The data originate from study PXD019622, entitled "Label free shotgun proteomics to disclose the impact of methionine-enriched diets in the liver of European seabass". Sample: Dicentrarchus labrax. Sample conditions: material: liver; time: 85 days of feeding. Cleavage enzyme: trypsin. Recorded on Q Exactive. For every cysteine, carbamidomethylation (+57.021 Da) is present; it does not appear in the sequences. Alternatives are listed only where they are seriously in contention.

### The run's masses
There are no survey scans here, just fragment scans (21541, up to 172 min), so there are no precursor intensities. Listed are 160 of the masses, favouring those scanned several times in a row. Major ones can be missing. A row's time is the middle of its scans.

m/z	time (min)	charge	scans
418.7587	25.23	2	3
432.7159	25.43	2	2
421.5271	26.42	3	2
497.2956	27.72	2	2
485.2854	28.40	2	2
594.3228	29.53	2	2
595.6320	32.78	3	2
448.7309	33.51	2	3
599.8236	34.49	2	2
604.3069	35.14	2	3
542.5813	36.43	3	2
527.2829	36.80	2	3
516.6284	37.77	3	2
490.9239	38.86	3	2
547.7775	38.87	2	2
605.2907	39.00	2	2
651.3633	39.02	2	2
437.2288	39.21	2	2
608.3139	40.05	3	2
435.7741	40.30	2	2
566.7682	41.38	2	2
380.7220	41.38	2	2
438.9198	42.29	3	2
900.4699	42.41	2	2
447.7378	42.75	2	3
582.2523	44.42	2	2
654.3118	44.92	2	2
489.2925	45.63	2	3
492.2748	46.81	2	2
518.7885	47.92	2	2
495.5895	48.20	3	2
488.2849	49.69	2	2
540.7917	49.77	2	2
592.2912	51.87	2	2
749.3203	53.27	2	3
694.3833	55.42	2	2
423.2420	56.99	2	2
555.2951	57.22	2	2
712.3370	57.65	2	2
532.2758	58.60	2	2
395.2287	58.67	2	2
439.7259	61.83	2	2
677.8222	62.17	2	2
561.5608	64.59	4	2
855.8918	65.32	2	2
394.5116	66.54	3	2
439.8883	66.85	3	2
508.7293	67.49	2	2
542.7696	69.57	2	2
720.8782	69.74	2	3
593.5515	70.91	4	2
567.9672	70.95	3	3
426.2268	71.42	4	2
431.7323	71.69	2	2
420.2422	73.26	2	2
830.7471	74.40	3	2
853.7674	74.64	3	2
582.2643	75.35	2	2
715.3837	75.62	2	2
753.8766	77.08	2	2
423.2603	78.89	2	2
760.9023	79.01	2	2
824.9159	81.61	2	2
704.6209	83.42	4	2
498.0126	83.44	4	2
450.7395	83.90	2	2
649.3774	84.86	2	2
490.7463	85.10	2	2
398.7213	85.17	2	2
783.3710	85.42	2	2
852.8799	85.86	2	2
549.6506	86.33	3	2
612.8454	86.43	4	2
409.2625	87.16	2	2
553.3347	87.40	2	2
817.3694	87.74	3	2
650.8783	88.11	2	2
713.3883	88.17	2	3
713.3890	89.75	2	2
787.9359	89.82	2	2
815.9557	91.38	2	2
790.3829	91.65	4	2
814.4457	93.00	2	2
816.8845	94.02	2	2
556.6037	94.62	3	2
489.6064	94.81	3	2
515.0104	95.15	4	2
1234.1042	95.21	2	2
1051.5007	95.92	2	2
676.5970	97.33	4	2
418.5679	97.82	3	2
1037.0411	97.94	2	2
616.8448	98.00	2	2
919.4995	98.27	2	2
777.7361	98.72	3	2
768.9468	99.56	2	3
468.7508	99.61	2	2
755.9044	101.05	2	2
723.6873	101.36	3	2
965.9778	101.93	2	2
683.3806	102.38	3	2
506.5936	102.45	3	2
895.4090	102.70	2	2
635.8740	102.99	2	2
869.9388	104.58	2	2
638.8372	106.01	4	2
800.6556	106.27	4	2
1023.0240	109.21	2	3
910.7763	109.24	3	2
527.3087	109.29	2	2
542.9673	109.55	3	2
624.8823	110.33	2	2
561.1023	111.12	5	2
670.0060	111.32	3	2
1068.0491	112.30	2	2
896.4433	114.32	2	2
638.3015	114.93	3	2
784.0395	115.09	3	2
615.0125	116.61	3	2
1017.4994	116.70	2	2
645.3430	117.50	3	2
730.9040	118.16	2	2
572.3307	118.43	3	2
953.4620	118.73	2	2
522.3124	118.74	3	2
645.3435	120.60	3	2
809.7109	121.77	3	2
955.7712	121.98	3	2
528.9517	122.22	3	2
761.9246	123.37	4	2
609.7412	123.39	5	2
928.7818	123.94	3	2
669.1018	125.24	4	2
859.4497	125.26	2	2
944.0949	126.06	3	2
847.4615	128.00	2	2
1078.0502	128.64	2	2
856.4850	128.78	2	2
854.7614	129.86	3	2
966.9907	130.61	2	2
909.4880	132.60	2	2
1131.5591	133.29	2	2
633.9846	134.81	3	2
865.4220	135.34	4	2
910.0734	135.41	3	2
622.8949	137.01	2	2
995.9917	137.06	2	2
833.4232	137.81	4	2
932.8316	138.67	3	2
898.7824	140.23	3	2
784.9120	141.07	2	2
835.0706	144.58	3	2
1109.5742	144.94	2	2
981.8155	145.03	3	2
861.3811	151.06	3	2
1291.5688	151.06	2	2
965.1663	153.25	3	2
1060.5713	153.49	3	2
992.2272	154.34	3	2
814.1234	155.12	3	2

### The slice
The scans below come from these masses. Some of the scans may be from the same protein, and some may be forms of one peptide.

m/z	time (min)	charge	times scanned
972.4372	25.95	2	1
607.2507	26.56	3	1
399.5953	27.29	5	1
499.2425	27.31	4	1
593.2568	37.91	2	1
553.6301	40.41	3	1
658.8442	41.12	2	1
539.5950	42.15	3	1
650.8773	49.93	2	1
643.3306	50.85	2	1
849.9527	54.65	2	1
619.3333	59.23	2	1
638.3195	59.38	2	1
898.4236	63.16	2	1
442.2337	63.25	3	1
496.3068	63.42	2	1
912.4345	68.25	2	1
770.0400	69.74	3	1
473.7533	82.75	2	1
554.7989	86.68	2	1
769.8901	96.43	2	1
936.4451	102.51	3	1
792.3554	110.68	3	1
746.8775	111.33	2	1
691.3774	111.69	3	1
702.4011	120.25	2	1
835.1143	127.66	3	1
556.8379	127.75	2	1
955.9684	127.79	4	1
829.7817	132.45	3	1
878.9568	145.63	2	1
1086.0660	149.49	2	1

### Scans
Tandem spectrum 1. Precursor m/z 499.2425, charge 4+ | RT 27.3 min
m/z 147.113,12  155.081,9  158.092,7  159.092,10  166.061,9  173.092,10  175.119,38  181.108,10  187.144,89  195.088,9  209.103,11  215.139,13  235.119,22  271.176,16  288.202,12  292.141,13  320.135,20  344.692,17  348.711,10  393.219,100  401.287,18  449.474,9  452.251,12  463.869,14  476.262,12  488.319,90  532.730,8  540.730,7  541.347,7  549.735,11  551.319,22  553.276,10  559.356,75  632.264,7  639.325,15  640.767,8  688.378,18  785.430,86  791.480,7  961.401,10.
Peptide: EAHGTWERDESHASIIR
Chance of being right: 0.90
Source protein: Methionine-R-sulfoxide reductase B2, mitochondrial (armc3, A0A8C4NMI6)
Explained peaks:
- 175.119: y1
- 288.202: y2
- 401.287: y3
- 488.319: y4
- 559.356: y5
- 348.711: y6++
- 158.092: y1-NH3
- 271.176: y2-NH3
- 541.347: y5-H2O
- 320.135: b3-H2O
- 532.730: b9-H2O++
- 640.767: b11-H2O++
- 173.092: a2
- 159.092: immonium W

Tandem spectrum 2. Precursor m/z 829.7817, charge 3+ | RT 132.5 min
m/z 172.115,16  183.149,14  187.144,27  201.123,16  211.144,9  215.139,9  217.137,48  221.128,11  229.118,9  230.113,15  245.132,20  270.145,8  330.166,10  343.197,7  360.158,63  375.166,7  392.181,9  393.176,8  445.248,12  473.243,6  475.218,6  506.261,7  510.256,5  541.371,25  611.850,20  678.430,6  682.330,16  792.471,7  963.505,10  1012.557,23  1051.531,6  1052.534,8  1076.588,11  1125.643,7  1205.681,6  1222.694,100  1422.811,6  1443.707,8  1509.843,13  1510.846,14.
Peptide: MLDIYTQISSIPIGYNHPALLK
Chance of being right: 0.99
Source protein: 4-aminobutyrate aminotransferase, mitochondrial (abat, A0A8C4DWR6)
Explained peaks:
- 187.144: y3++
- 541.371: y5
- 678.430: y6
- 792.471: y7
- 1012.557: y9
- 1125.643: y10
- 1222.694: y11
- 611.850: y11++
- 1422.811: y13
- 1509.843: y14
- 245.132: b2
- 360.158: b3
- 473.243: b4
- 217.137: a2
- 445.248: a4
- 183.149: IP-CO internal
- 201.123: IS internal
- 211.144: IP internal
- 229.118: LD internal
- 230.113: TQ internal
- 343.197: TQI internal
- 375.166: YTQ-H2O internal
- 392.181: DIY internal
- 393.176: YTQ internal
- 506.261: IYTQ internal
- 682.330: PIGYNH internal
- 1510.846: y14 isotope

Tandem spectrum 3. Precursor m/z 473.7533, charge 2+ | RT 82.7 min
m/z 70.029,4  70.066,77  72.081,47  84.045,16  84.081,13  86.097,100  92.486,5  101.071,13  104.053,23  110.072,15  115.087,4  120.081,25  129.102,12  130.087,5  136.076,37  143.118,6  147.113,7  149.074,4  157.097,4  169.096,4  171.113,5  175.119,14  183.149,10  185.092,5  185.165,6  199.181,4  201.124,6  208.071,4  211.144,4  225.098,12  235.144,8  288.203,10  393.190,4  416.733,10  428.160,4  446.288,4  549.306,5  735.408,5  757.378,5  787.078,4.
Peptide: not identified

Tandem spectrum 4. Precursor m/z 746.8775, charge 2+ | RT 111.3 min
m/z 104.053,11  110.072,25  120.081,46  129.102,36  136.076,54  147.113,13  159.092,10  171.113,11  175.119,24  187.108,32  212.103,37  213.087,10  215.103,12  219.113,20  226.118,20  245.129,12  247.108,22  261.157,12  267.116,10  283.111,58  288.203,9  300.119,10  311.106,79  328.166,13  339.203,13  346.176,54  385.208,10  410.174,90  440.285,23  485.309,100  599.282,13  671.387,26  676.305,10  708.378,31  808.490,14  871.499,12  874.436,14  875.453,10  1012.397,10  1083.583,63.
Peptide: M[Oxidation]YVPDSIWPQIK
Chance of being right: 0.99
Source protein: Multifunctional fusion protein (A0A8P4G655)
Explained peaks:
- 147.113: y1
- 485.309: y4
- 671.387: y5
- 871.499: y7
- 1083.583: y9
- 311.106: b2
- 410.174: b3
- 129.102: y1-H2O
- 247.108: b2-CH4SO
- 346.176: b3-CH4SO
- 283.111: a2
- 213.087: PD internal
- 226.118: PQ internal
- 300.119: PDS internal
- 339.203: PQI internal
- 599.282: PDSIW internal
- 104.053: immonium M
- 136.076: immonium Y
- 159.092: immonium W

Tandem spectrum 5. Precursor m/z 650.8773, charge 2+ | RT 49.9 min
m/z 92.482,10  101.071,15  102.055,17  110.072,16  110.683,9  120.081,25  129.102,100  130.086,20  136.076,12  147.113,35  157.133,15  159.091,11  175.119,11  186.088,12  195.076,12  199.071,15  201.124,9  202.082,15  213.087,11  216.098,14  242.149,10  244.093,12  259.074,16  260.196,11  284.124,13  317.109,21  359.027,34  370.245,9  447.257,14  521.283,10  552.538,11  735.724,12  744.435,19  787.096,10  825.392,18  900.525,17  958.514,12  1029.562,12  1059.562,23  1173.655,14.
Peptide: KLQEEILNSVK
Chance of being right: 0.90
Source protein: Iron-sulfur clusters transporter ABCB7, mitochondrial (abcb7, A0A8C4EIC5)
Explained peaks:
- 147.113: y1
- 447.257: y4
- 1059.562: y9
- 370.245: b3
- 129.102: y1-H2O
- 130.086: y1-NH3
- 521.283: y9-H2O++
- 101.071: immonium Q
- 102.055: immonium E

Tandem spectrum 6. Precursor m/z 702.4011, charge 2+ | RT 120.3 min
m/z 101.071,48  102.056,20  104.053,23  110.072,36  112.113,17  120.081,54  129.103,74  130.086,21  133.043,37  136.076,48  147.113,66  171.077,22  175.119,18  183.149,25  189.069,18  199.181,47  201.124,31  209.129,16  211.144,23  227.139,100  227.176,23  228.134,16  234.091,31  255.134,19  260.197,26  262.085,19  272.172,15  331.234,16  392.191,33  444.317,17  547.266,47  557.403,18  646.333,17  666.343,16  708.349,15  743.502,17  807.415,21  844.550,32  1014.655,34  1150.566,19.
Peptide: CTQGLTSVLLALK
Chance of being right: 0.99
Source protein: Vacuolar protein sorting-associated protein 45 (vps45, A0A8P4KHB2)
Explained peaks:
- 147.113: y1
- 260.197: y2
- 331.234: y3
- 444.317: y4
- 557.403: y5
- 743.502: y7
- 844.550: y8
- 1014.655: y10
- 262.085: b2
- 129.103: y1-H2O
- 130.086: y1-NH3
- 133.043: a1
- 234.091: a2
- 101.071: immonium Q

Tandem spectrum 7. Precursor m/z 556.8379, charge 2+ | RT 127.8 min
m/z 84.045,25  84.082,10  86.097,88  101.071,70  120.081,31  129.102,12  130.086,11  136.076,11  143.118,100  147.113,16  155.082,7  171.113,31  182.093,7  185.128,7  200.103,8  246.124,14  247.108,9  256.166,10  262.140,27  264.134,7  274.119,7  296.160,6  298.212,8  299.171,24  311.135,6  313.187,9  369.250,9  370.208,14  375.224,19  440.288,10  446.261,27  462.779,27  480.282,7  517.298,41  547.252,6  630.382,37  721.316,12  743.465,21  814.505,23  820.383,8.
Peptide: GIQALLAALDK
Chance of being right: 0.99
Source protein: Si:dkey-12j5.1 (A0A8C4ELA2)
Explained peaks:
- 147.113: y1
- 262.140: y2
- 375.224: y3
- 446.261: y4
- 517.298: y5
- 630.382: y6
- 743.465: y7
- 814.505: y8
- 171.113: b2
- 299.171: b3
- 370.208: b4
- 129.102: y1-H2O
- 130.086: y1-NH3
- 462.779: y9-H2O++
- 143.118: a2
- 185.128: AL internal
- 200.103: QA internal
- 256.166: LAA internal
- 298.212: ALL internal
- 313.187: IQA internal
- 369.250: ALLA internal
- 84.045: immonium Q-NH3
- 84.082: immonium K-NH3
- 86.097: immonium L/I
- 101.071: immonium Q

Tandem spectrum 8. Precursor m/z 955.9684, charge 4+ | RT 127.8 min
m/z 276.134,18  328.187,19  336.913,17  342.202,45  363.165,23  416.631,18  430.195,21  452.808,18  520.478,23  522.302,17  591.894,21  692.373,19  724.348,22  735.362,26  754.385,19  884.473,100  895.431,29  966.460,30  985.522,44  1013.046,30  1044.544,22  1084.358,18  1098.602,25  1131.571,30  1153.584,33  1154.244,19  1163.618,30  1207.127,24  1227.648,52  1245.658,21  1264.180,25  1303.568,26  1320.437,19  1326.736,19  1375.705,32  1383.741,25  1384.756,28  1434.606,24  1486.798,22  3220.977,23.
Peptide: SPFTADSHQNFAMSFQLVDVNTGVELTPHQTFVR
Chance of being right: 0.90
Source protein: Dolichyl-diphosphooligosaccharide--protein glycosyltransferase subunit 2 (rpn2, A0A8C4FDG4)
Explained peaks:
- 522.302: y4
- 884.473: y7
- 985.522: y8
- 1098.602: y9
- 1227.648: y10
- 1326.736: y11
- 1383.741: y12
- 692.373: y12++
- 1013.046: y18++
- 1303.568: b12
- 1434.606: b13
- 328.187: LVD internal
- 342.202: VEL internal
- 363.165: SFQ internal
- 430.195: DVNT internal
- 1384.756: y12 isotope

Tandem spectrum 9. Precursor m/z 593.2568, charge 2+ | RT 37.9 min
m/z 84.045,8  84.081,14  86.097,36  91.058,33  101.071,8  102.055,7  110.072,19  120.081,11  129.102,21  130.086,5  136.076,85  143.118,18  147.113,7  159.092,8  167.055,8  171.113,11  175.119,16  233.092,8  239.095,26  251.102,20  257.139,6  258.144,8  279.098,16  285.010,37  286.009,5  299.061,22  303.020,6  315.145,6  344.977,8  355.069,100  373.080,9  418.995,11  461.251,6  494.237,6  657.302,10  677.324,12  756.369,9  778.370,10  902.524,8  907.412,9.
Peptide: YDETTDWQK
Chance of being right: 0.99
Source protein: Methionine-R-sulfoxide reductase B2, mitochondrial (armc3, A0A8C4NMI6)
Explained peaks:
- 147.113: y1
- 461.251: y3
- 677.324: y5
- 778.370: y6
- 907.412: y7
- 279.098: b2
- 129.102: y1-H2O
- 130.086: y1-NH3
- 258.144: y2-NH3
- 251.102: a2
- 84.045: immonium E-H2O
- 84.081: immonium K-NH3
- 101.071: immonium Q
- 102.055: immonium E
- 136.076: immonium Y
- 159.092: immonium W

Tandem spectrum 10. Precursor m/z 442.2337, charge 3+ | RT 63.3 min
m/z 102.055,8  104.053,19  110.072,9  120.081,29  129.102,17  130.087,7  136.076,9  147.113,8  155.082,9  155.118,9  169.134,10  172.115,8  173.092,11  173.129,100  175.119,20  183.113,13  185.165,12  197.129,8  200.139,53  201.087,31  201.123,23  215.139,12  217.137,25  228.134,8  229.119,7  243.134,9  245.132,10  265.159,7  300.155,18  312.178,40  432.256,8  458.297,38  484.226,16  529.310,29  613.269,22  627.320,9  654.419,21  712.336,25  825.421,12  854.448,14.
Peptide: unassigned

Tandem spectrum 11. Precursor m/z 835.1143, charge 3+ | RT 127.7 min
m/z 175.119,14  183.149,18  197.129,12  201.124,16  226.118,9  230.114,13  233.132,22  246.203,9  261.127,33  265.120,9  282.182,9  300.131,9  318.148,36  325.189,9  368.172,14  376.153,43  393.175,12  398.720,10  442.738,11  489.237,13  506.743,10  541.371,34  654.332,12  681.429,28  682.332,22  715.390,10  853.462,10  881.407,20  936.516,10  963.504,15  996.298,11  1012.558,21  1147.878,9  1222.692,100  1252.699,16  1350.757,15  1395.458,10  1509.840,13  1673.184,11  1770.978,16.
Against scan 2, the neutral mass is about 16.00 Da heavier. Shared peaks include scan 2's y5, y9, y11 and y14. Moved by the same mass: that scan's b2 to 261.127, b3 to 376.153, b4 to 489.237.
Peptide: M[Oxidation]LDIYTQISSIPIGYNHPALLK
Chance of being right: 0.90
Source protein: 4-aminobutyrate aminotransferase, mitochondrial (abat, A0A8C4DWR6)
Explained peaks:
- 541.371: y5
- 1012.558: y9
- 1222.692: y11
- 1509.840: y14
- 261.127: b2
- 376.153: b3
- 489.237: b4
- 881.407: b7
- 197.129: b2-CH4SO
- 233.132: a2
- 201.124: IS internal
- 230.114: TQ internal
- 265.120: YT internal
- 282.182: PAL internal
- 393.175: YTQ internal
- 682.332: PIGYNH internal

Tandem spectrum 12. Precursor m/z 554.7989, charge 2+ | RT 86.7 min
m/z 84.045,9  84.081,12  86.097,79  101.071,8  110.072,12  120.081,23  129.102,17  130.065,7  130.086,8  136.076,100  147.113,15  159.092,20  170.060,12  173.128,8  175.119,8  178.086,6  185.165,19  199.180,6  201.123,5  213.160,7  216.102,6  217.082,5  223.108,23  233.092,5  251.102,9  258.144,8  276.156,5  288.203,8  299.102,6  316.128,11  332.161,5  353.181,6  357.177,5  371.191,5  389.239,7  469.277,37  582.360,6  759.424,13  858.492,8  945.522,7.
Peptide: YSVEQLLEK
Chance of being right: 0.99
Source protein: Si:dkey-12j5.1 (A0A8C4ELA2)
Explained peaks:
- 147.113: y1
- 276.156: y2
- 389.239: y3
- 759.424: y6
- 858.492: y7
- 945.522: y8
- 251.102: b2
- 129.102: y1-H2O
- 130.086: y1-NH3
- 258.144: y2-H2O
- 233.092: b2-H2O
- 332.161: b3-H2O
- 223.108: a2
- 353.181: EQL-H2O internal
- 357.177: VEQ internal
- 371.191: EQL internal
- 84.045: immonium E-H2O
- 84.081: immonium K-NH3
- 86.097: immonium L/I
- 101.071: immonium Q
- 136.076: immonium Y

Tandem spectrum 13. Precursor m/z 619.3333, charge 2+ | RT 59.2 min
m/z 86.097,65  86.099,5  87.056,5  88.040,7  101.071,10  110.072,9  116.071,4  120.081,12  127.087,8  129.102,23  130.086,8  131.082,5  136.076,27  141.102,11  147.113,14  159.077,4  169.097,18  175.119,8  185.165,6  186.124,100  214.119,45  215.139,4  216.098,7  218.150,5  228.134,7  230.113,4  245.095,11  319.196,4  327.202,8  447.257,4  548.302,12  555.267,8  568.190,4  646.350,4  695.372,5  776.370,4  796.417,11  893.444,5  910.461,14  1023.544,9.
Peptide: NVINTFTQTAK selected as M+1
Chance of being right: 0.99
Source protein: NADPH:adrenodoxin oxidoreductase, mitochondrial (fdxr, A0A8C4DV11)
Explained peaks:
- 147.113: y1
- 218.150: y2
- 319.196: y3
- 447.257: y4
- 548.302: y5
- 695.372: y6
- 796.417: y7
- 910.461: y8
- 1023.544: y9
- 214.119: b2
- 327.202: b3
- 129.102: y1-H2O
- 130.086: y1-NH3
- 893.444: y8-NH3
- 87.056: a1
- 186.124: a2
- 216.098: NT internal
- 228.134: IN internal
- 230.113: TQ internal
- 86.097: immonium L/I
- 101.071: immonium Q
- 120.081: immonium F

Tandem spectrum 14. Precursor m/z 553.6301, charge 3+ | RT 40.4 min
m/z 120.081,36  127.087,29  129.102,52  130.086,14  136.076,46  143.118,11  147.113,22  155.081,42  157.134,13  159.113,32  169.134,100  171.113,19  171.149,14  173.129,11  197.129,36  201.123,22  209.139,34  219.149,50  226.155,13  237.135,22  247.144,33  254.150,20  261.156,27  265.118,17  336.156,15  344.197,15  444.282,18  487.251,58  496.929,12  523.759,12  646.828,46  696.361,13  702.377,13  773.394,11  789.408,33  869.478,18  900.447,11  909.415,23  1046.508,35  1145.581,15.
Peptide: IGPVFVEQSSKPENK
Chance of being right: 0.99
Source protein: Thioredoxin (LOC127379178, A0A8C4ED52)
Explained peaks:
- 147.113: y1
- 261.156: y2
- 487.251: y4
- 702.377: y6
- 789.408: y7
- 1046.508: y9
- 523.759: y9++
- 1145.581: y10
- 646.828: y11++
- 696.361: y12++
- 496.929: y13+++
- 773.394: y14++
- 171.113: b2
- 129.102: y1-H2O
- 130.086: y1-NH3
- 900.447: y8-NH3
- 143.118: a2
- 254.150: GPV internal
- 344.197: PVF internal
- 120.081: immonium F

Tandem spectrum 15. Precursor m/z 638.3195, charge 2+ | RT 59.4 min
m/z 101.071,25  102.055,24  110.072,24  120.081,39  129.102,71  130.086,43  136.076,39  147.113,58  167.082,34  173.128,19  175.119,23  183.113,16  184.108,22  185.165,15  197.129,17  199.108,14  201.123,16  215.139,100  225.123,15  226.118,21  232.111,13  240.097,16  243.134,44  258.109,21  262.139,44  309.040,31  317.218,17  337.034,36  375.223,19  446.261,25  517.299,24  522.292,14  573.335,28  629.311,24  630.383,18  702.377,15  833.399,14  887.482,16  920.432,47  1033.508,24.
Peptide: QMEQELAEAVK
Chance of being right: 0.85
Source protein: Golgin B1 (golgb1, A0A8C4HK71)
Explained peaks:
- 147.113: y1
- 317.218: y3
- 446.261: y4
- 517.299: y5
- 630.383: y6
- 887.482: y8
- 129.102: y1-H2O
- 130.086: y1-NH3
- 101.071: a1
- 232.111: a2
- 629.311: precursor-H2O++
- 102.055: immonium E

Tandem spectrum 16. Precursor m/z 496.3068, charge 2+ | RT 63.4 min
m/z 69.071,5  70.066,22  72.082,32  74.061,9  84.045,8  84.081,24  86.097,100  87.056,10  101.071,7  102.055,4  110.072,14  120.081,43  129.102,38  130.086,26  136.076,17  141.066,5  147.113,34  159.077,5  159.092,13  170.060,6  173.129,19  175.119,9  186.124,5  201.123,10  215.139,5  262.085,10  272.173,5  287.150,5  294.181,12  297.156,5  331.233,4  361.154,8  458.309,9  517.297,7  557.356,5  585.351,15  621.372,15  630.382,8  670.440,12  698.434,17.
Peptide: FRPALIFK
Chance of being right: 0.90
Source protein: 4-aminobutyrate aminotransferase, mitochondrial (abat, A0A8C4DWR6)
Explained peaks:
- 147.113: y1
- 294.181: y2
- 585.351: b5
- 698.434: b6
- 129.102: y1-H2O
- 130.086: y1-NH3
- 287.150: b2-NH3
- 557.356: a5
- 670.440: a6
- 70.066: immonium P
- 84.081: immonium K-NH3
- 86.097: immonium L/I
- 120.081: immonium F

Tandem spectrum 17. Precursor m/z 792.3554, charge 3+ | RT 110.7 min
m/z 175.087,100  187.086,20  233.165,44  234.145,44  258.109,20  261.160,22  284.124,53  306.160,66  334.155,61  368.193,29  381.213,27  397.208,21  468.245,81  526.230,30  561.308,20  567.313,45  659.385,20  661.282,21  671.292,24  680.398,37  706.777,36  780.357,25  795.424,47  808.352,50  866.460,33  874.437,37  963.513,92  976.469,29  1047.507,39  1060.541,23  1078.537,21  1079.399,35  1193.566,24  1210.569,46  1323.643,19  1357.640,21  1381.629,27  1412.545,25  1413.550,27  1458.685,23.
Peptide: FWAHEHWGMDDPADIVSFSK
Chance of being right: 0.99
Source protein: 4-aminobutyrate aminotransferase, mitochondrial (abat, A0A8C4DWR6)
Explained peaks:
- 234.145: y2
- 381.213: y3
- 468.245: y4
- 567.313: y5
- 680.398: y6
- 795.424: y7
- 866.460: y8
- 963.513: y9
- 1078.537: y10
- 1193.566: y11
- 1381.629: y13
- 334.155: b2
- 671.292: b5
- 808.352: b6
- 526.230: b8++
- 1412.545: b11
- 706.777: b11++
- 306.160: a2
- 780.357: a6
- 284.124: DPA internal
- 397.208: PADI internal
- 1413.550: b11 isotope

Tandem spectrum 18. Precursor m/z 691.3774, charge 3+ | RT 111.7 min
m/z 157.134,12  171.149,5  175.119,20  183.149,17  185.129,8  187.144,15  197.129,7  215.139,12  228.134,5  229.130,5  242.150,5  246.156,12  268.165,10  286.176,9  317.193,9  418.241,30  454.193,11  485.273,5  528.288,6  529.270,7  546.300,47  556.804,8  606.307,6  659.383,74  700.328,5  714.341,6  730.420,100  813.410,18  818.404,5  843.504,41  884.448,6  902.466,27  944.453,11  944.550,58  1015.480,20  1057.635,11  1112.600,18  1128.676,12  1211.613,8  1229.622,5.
Peptide: INKEDNVMAITLALQTAAR
Chance of being right: 0.99
Source protein: Dolichyl-diphosphooligosaccharide--protein glycosyltransferase subunit 2 (rpn2, A0A8C4FDG4)
Explained peaks:
- 175.119: y1
- 246.156: y2
- 317.193: y3
- 418.241: y4
- 546.300: y5
- 659.383: y6
- 730.420: y7
- 843.504: y8
- 944.550: y9
- 1057.635: y10
- 1128.676: y11
- 228.134: b2
- 485.273: b4
- 714.341: b6
- 813.410: b7
- 944.453: b8
- 1015.480: b9
- 1229.622: b11
- 229.130: y2-NH3
- 528.288: y5-H2O
- 529.270: y5-NH3
- 1211.613: b11-H2O
- 606.307: b11-H2O++
- 157.134: AI-CO internal
- 185.129: AI internal
- 187.144: IT-CO internal
- 197.129: IT-H2O internal
- 215.139: IT internal
- 242.150: LQ internal
- 268.165: AIT-H2O internal
- 286.176: AIT internal

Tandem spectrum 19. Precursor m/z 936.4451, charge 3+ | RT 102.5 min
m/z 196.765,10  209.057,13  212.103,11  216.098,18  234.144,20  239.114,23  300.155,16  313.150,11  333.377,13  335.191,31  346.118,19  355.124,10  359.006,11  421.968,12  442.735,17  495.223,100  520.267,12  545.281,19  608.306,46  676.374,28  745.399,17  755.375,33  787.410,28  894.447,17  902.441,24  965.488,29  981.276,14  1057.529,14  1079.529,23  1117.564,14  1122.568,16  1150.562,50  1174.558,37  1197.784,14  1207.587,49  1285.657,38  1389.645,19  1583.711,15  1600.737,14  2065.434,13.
Peptide: HTGPGILSMANAGPNTNGSQFFICTSK
Chance of being right: 0.99
Source protein: Peptidyl-prolyl cis-trans isomerase (LOC127373105, A0A8C4HRW5)
Explained peaks:
- 234.144: y2
- 335.191: y3
- 495.223: y4
- 608.306: y5
- 755.375: y6
- 902.441: y7
- 1174.558: y10
- 1389.645: y12
- 1600.737: y14
- 239.114: b2
- 676.374: b7
- 894.447: b9
- 965.488: b10
- 1079.529: b11
- 1150.562: b12
- 1207.587: b13
- 1583.711: y14-NH3
- 545.281: b6-H2O
- 745.399: b8-H2O
- 1122.568: a12
- 212.103: PN internal
- 216.098: NT internal
- 313.150: PNT internal

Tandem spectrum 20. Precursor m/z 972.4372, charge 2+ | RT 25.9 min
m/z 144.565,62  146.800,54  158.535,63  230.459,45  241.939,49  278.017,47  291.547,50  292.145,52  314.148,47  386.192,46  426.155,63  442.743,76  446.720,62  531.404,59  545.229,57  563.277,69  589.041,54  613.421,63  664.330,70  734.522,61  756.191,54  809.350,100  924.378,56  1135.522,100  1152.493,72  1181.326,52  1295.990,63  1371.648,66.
Peptide: HGCAFHVDEVQTGGGSTGK
Chance of being right: 0.90
Source protein: 4-aminobutyrate aminotransferase, mitochondrial (abat, A0A8C4DWR6)
Explained peaks:
- 563.277: y7
- 664.330: y8
- 1135.522: y12
- 1371.648: y14
- 426.155: b4
- 809.350: b7
- 924.378: b8
- 1152.493: b10

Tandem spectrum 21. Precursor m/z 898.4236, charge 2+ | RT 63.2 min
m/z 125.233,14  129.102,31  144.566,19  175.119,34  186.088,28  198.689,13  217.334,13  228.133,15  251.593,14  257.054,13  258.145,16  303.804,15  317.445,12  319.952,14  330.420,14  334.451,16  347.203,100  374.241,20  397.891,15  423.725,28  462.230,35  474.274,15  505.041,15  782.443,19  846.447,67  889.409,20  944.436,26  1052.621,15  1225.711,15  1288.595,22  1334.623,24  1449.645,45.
Peptide: GQGTFCAIDIRDDATR
Chance of being right: 0.90
Source protein: 4-aminobutyrate aminotransferase, mitochondrial (abat, A0A8C4DWR6)
Explained peaks:
- 175.119: y1
- 347.203: y3
- 462.230: y4
- 846.447: y7
- 186.088: b2
- 1334.623: b12
- 1449.645: b13
- 944.436: y8-NH3
- 1288.595: y11-NH3
- 889.409: precursor-H2O++

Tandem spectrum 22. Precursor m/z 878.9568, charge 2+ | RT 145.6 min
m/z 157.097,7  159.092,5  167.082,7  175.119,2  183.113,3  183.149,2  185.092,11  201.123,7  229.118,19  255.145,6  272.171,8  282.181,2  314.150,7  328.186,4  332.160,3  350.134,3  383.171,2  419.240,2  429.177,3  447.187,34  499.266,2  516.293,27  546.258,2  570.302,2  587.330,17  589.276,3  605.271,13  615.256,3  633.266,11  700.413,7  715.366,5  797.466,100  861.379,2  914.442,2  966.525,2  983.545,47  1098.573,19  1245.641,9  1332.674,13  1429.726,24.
Peptide: LDVPSFDWPIAPFPR
Chance of being right: 0.99
Source protein: 4-aminobutyrate aminotransferase, mitochondrial (abat, A0A8C4DWR6)
Explained peaks:
- 175.119: y1
- 272.171: y2
- 419.240: y3
- 516.293: y4
- 587.330: y5
- 700.413: y6
- 797.466: y7
- 983.545: y8
- 1098.573: y9
- 1245.641: y10
- 1332.674: y11
- 1429.726: y12
- 715.366: y12++
- 229.118: b2
- 328.186: b3
- 255.145: y2-NH3
- 499.266: y4-NH3
- 570.302: y5-NH3
- 966.525: y8-NH3
- 201.123: a2
- 157.097: PS-CO internal
- 167.082: PS-H2O internal
- 185.092: PS internal
- 282.181: PIA internal
- 314.150: PSF-H2O internal
- 332.160: PSF internal
- 350.134: SFD internal
- 447.187: PSFD internal
- 633.266: PSFDW internal
- 159.092: immonium W

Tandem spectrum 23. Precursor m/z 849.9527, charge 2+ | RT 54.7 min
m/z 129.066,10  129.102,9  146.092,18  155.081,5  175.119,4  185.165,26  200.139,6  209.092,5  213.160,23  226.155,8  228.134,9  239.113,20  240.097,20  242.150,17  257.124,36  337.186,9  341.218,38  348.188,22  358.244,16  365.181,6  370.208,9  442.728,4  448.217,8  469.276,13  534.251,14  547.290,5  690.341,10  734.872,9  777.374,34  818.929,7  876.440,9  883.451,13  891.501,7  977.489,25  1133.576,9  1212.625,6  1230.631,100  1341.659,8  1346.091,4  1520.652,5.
Peptide: VLQQPGVTVSGVAN[Deamidated]GSGK
Chance of being right: 0.98
Source protein: Pyrroline-5-carboxylate reductase (pycr1b, A0A8C4GR59)
Explained peaks:
- 348.188: y4
- 534.251: y6
- 690.341: y8
- 777.374: y9
- 876.440: y10
- 977.489: y11
- 1133.576: y13
- 1230.631: y14
- 213.160: b2
- 341.218: b3
- 469.276: b4
- 129.102: y1-H2O
- 1212.625: y14-H2O
- 1341.659: y15-NH3
- 734.872: y16-H2O++
- 185.165: a2
- 155.081: PG internal
- 228.134: GVA internal
- 242.150: LQ internal
- 257.124: QQ internal
- 370.208: LQQ internal

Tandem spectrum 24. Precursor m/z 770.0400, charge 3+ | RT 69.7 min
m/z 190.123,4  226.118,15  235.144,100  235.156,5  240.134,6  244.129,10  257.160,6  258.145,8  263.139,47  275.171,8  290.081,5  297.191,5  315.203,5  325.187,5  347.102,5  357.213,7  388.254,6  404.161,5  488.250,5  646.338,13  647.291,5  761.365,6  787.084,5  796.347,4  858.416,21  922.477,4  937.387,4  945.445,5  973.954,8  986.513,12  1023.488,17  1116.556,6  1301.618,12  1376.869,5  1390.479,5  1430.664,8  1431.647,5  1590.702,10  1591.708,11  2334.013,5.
Peptide: YVVGSVLCEGEEKPDEELQK
Chance of being right: 0.99
Source protein: Testis expressed 264, ER-phagy receptor a (tex264a, A0A8C4HLT4)
Explained peaks:
- 275.171: y2
- 388.254: y3
- 646.338: y5
- 761.365: y6
- 858.416: y7
- 986.513: y8
- 1301.618: y11
- 1430.664: y12
- 1590.702: y13
- 945.445: y16++
- 973.954: y17++
- 1023.488: y18++
- 263.139: b2
- 257.160: y2-H2O
- 258.145: y2-NH3
- 488.250: b5-H2O
- 235.144: a2
- 226.118: VGS-H2O internal
- 244.129: VGS internal
- 290.081: CE internal
- 347.102: CEG internal
- 357.213: GSVL internal
- 1591.708: y13 isotope

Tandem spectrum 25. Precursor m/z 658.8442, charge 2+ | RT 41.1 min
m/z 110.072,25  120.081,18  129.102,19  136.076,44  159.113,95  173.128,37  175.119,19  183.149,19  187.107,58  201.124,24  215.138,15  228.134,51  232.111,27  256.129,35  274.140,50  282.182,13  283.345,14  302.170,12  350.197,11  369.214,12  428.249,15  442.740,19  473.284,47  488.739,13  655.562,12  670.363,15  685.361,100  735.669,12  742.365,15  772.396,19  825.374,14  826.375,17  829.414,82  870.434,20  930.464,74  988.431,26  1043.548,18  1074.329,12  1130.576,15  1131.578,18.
Peptide: SVSLTGSPDAVQR
Chance of being right: 0.99
Source protein: K Homology domain-containing protein (A0A8P4KHU1)
Explained peaks:
- 175.119: y1
- 473.284: y4
- 685.361: y6
- 772.396: y7
- 829.414: y8
- 930.464: y9
- 1043.548: y10
- 1130.576: y11
- 187.107: b2
- 274.140: b3
- 256.129: b3-H2O
- 369.214: b4-H2O
- 159.113: a2
- 173.128: SL-CO internal
- 201.124: SL internal
- 215.138: LT internal
- 228.134: VQ internal
- 302.170: SLT internal
- 1131.578: y11 isotope

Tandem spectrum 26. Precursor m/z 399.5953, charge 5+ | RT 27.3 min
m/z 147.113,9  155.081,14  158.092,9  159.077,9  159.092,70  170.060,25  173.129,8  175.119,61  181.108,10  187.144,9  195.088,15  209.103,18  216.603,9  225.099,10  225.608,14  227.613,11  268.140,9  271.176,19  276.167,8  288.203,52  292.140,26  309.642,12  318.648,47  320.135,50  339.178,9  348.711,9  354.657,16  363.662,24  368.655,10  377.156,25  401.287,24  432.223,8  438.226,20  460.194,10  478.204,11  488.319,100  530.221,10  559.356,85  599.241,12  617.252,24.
Same neutral mass as scan 1, in a different charge state and at about the same time. Recurring here: that scan's y1, y2, y3, y4, y5 and y6++.
Peptide: EAHGTWERDESHASIIR
Chance of being right: 0.90
Source protein: Methionine-R-sulfoxide reductase B2, mitochondrial (armc3, A0A8C4NMI6)
Explained peaks:
- 175.119: y1
- 288.203: y2
- 401.287: y3
- 488.319: y4
- 559.356: y5
- 348.711: y6++
- 438.226: y11+++
- 158.092: y1-NH3
- 271.176: y2-NH3
- 320.135: b3-H2O
- 377.156: b4-H2O
- 478.204: b5-H2O
- 159.077: GT internal
- 181.108: AH-CO internal
- 195.088: HG internal
- 209.103: AH internal
- 225.099: SH internal
- 530.221: ERDE internal
- 159.092: immonium W

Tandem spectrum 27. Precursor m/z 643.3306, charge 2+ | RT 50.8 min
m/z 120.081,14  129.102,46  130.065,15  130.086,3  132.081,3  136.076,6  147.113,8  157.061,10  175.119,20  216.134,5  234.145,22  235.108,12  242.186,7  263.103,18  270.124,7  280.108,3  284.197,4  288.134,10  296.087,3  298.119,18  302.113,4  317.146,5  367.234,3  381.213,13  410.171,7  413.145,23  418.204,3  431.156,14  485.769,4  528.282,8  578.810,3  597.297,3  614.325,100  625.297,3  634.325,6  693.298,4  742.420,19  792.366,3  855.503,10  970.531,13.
Peptide: EWDLKPVQDR
Chance of being right: 0.99
Source protein: Multifunctional fusion protein (A0A8P4G655)
Explained peaks:
- 175.119: y1
- 418.204: y3
- 614.325: y5
- 742.420: y6
- 855.503: y7
- 970.531: y8
- 485.769: y8++
- 578.810: y9++
- 431.156: b3
- 597.297: y5-NH3
- 298.119: b2-H2O
- 413.145: b3-H2O
- 288.134: a2
- 634.325: precursor-H2O++
- 242.186: LK internal
- 302.113: WD internal

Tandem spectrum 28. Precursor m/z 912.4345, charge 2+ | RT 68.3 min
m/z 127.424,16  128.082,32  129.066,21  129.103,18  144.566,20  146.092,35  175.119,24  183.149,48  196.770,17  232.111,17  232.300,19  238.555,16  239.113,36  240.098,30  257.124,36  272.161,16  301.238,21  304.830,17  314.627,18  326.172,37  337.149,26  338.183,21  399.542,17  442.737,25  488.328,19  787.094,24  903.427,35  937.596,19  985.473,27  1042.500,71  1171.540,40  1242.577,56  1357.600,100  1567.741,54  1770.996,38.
Peptide: QQPLN[Deamidated]AEGSTNTMLYR
Chance of being right: 0.99
Source protein: Multifunctional fusion protein (A0A8P4G655)
Explained peaks:
- 175.119: y1
- 338.183: y2
- 985.473: y8
- 1042.500: y9
- 1171.540: y10
- 1357.600: y12
- 1567.741: y14
- 257.124: b2
- 239.113: b2-H2O
- 240.098: b2-NH3
- 337.149: b3-NH3
- 903.427: precursor-H2O++
- 326.172: PLN[Deamidated] internal

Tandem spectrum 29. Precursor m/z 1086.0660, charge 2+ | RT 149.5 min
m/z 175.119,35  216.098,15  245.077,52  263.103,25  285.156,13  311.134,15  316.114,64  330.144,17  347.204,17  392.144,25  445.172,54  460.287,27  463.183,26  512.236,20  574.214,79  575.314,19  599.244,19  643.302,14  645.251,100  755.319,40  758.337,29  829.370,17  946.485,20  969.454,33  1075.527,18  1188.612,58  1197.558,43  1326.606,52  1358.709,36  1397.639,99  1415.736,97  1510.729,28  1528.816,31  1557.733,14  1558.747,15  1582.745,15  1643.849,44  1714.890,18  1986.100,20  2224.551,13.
Peptide: LSQQADLGGILEEIEDLTAR
Chance of being right: 0.99
Source protein: Dolichyl-diphosphooligosaccharide--protein glycosyltransferase subunit 2 (rpn2, A0A8C4FDG4)
Explained peaks:
- 175.119: y1
- 347.204: y3
- 460.287: y4
- 575.314: y5
- 946.485: y8
- 1075.527: y9
- 1188.612: y10
- 1358.709: y12
- 1415.736: y13
- 1528.816: y14
- 1643.849: y15
- 1714.890: y16
- 643.302: b6

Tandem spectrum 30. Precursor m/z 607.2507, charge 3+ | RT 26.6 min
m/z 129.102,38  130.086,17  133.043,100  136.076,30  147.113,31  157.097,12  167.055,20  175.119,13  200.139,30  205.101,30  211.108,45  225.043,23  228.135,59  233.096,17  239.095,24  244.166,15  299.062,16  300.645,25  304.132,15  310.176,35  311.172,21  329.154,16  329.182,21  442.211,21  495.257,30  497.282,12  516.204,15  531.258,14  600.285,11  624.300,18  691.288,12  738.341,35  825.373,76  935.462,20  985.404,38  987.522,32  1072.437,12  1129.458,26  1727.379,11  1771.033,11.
Peptide: VQTMACGSCSNENAYK
Chance of being right: 0.99
Source protein: 4-aminobutyrate aminotransferase, mitochondrial (abat, A0A8C4DWR6)
Explained peaks:
- 147.113: y1
- 310.176: y2
- 495.257: y4
- 624.300: y5
- 738.341: y6
- 825.373: y7
- 985.404: y8
- 1072.437: y9
- 1129.458: y10
- 228.135: b2
- 329.182: b3
- 531.258: b5
- 691.288: b6
- 129.102: y1-H2O
- 130.086: y1-NH3
- 211.108: b2-NH3
- 311.172: b3-H2O
- 442.211: b4-H2O
- 200.139: a2
- 205.101: TM-CO internal
- 233.096: TM internal
- 304.132: TMA internal
- 133.043: immonium C(cam)
- 136.076: immonium Y

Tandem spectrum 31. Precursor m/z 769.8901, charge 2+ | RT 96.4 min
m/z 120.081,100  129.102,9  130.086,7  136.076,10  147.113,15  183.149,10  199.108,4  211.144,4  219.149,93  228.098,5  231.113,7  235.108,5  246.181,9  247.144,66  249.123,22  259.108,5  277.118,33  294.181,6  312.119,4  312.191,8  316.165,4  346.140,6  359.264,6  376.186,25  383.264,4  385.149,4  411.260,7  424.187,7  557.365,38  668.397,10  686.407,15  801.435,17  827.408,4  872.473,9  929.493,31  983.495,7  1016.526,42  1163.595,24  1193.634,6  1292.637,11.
Peptide: VFEFSGADEPTLVK
Chance of being right: 0.99
Source protein: Thioredoxin (LOC127379178, A0A8C4ED52)
Explained peaks:
- 147.113: y1
- 246.181: y2
- 359.264: y3
- 557.365: y5
- 686.407: y6
- 801.435: y7
- 872.473: y8
- 929.493: y9
- 1016.526: y10
- 1163.595: y11
- 1292.637: y12
- 247.144: b2
- 376.186: b3
- 129.102: y1-H2O
- 130.086: y1-NH3
- 668.397: y6-H2O
- 219.149: a2
- 199.108: PT internal
- 235.108: FS internal
- 249.123: FE-CO internal
- 259.108: FE-H2O internal
- 277.118: FE internal
- 294.181: PTL-H2O internal
- 312.191: PTL internal
- 411.260: PTLV internal
- 424.187: FEF internal
- 120.081: immonium F

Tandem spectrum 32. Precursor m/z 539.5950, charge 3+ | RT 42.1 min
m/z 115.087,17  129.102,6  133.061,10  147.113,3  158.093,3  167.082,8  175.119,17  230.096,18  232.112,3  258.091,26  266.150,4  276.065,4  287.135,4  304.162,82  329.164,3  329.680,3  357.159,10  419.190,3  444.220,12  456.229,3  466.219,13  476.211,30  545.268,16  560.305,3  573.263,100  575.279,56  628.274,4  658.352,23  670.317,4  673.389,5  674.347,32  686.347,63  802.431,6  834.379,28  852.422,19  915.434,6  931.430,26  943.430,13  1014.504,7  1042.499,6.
Peptide: GRTEEIPCVVGDER
Chance of being right: 0.99
Source protein: Multifunctional fusion protein (A0A8P4G655)
Explained peaks:
- 175.119: y1
- 304.162: y2
- 419.190: y3
- 476.211: y4
- 575.279: y5
- 674.347: y6
- 834.379: y7
- 931.430: y8
- 466.219: y8++
- 158.093: b3++
- 444.220: b4
- 573.263: b5
- 287.135: b5++
- 686.347: b6
- 943.430: b8
- 1042.499: b9
- 230.096: y4-NH3++
- 329.164: y6-NH3++
- 545.268: a5
- 658.352: a6
- 915.434: a8
- 1014.504: a9
- 258.091: PC internal
- 357.159: PCV internal
- 456.229: PCVV internal
- 628.274: PCVVGD internal

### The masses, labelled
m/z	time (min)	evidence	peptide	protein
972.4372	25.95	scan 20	HGCAFHVDEVQTGGGSTGK	abat
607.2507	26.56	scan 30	VQTMACGSCSNENAYK	abat
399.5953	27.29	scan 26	EAHGTWERDESHASIIR	armc3
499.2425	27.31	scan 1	EAHGTWERDESHASIIR	armc3
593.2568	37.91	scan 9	YDETTDWQK	armc3
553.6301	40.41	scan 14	IGPVFVEQSSKPENK	Thioredoxin (A0A8C4ED52)
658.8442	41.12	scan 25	SVSLTGSPDAVQR	K Homology domain-containing protein (A0A8P4KHU1)
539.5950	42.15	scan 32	GRTEEIPCVVGDER	Multifunctional fusion protein (A0A8P4G655)
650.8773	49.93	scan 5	KLQEEILNSVK	abcb7
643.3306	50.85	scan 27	EWDLKPVQDR	Multifunctional fusion protein (A0A8P4G655)
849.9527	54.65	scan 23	VLQQPGVTVSGVAN[Deamidated]GSGK	pycr1b
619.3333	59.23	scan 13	NVINTFTQTAK selected as M+1	fdxr
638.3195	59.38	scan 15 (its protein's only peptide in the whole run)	QMEQELAEAVK	golgb1 (rests on one peptide)
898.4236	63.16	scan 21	GQGTFCAIDIRDDATR	abat
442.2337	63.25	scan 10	no label	-
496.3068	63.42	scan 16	FRPALIFK	abat
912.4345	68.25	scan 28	QQPLN[Deamidated]AEGSTNTMLYR	Multifunctional fusion protein (A0A8P4G655)
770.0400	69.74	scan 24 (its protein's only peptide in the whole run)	YVVGSVLCEGEEKPDEELQK	tex264a (rests on one peptide)
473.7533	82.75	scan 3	no label	-
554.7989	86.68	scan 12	YSVEQLLEK	Si:dkey-12j5.1 (A0A8C4ELA2)
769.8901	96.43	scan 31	VFEFSGADEPTLVK	Thioredoxin (A0A8C4ED52)
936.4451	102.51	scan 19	HTGPGILSMANAGPNTNGSQFFICTSK	Peptidyl-prolyl cis-trans isomerase (A0A8C4HRW5)
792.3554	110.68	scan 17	FWAHEHWGMDDPADIVSFSK	abat
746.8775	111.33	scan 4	M[Oxidation]YVPDSIWPQIK	Multifunctional fusion protein (A0A8P4G655)
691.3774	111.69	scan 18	INKEDNVMAITLALQTAAR	rpn2
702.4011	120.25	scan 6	CTQGLTSVLLALK	vps45
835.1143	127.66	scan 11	M[Oxidation]LDIYTQISSIPIGYNHPALLK	abat
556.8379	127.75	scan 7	GIQALLAALDK	Si:dkey-12j5.1 (A0A8C4ELA2)
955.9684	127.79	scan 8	SPFTADSHQNFAMSFQLVDVNTGVELTPHQTFVR	rpn2
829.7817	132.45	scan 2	MLDIYTQISSIPIGYNHPALLK	abat
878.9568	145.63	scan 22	LDVPSFDWPIAPFPR	abat
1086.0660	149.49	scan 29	LSQQADLGGILEEIEDLTAR	rpn2

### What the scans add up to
- Scans 1, 9 and 26: 2 peptides of Methionine-R-sulfoxide reductase B2, mitochondrial (armc3, A0A8C4NMI6). These scans cover residues 816-824 and 883-899 of its 959 residues.
- Scans 2, 11, 16, 17, 20, 21, 22 and 30: 7 peptides of 4-aminobutyrate aminotransferase, mitochondrial (abat, A0A8C4DWR6). These scans cover residues 95-116, 160-175, 238-252, 321-359, 437-452 and 476-483 of its 502 residues.
- Scans 4, 27, 28 and 32: 4 peptides of Multifunctional fusion protein (A0A8P4G655). These scans cover residues 170-183, 226-235, 294-309 and 465-476 of its 674 residues.
- Scans 7 and 12: 2 peptides of Si:dkey-12j5.1 (A0A8C4ELA2). These scans cover residues 47-55 and 136-146 of its 393 residues.
- Scans 8, 18 and 29: 3 peptides of Dolichyl-diphosphooligosaccharide--protein glycosyltransferase subunit 2 (rpn2, A0A8C4FDG4). These scans cover residues 166-204 and 411-444 of its 677 residues.
- Scans 14 and 31: 2 peptides of Thioredoxin (LOC127379178, A0A8C4ED52). These scans cover residues 38-52 and 88-101 of its 108 residues.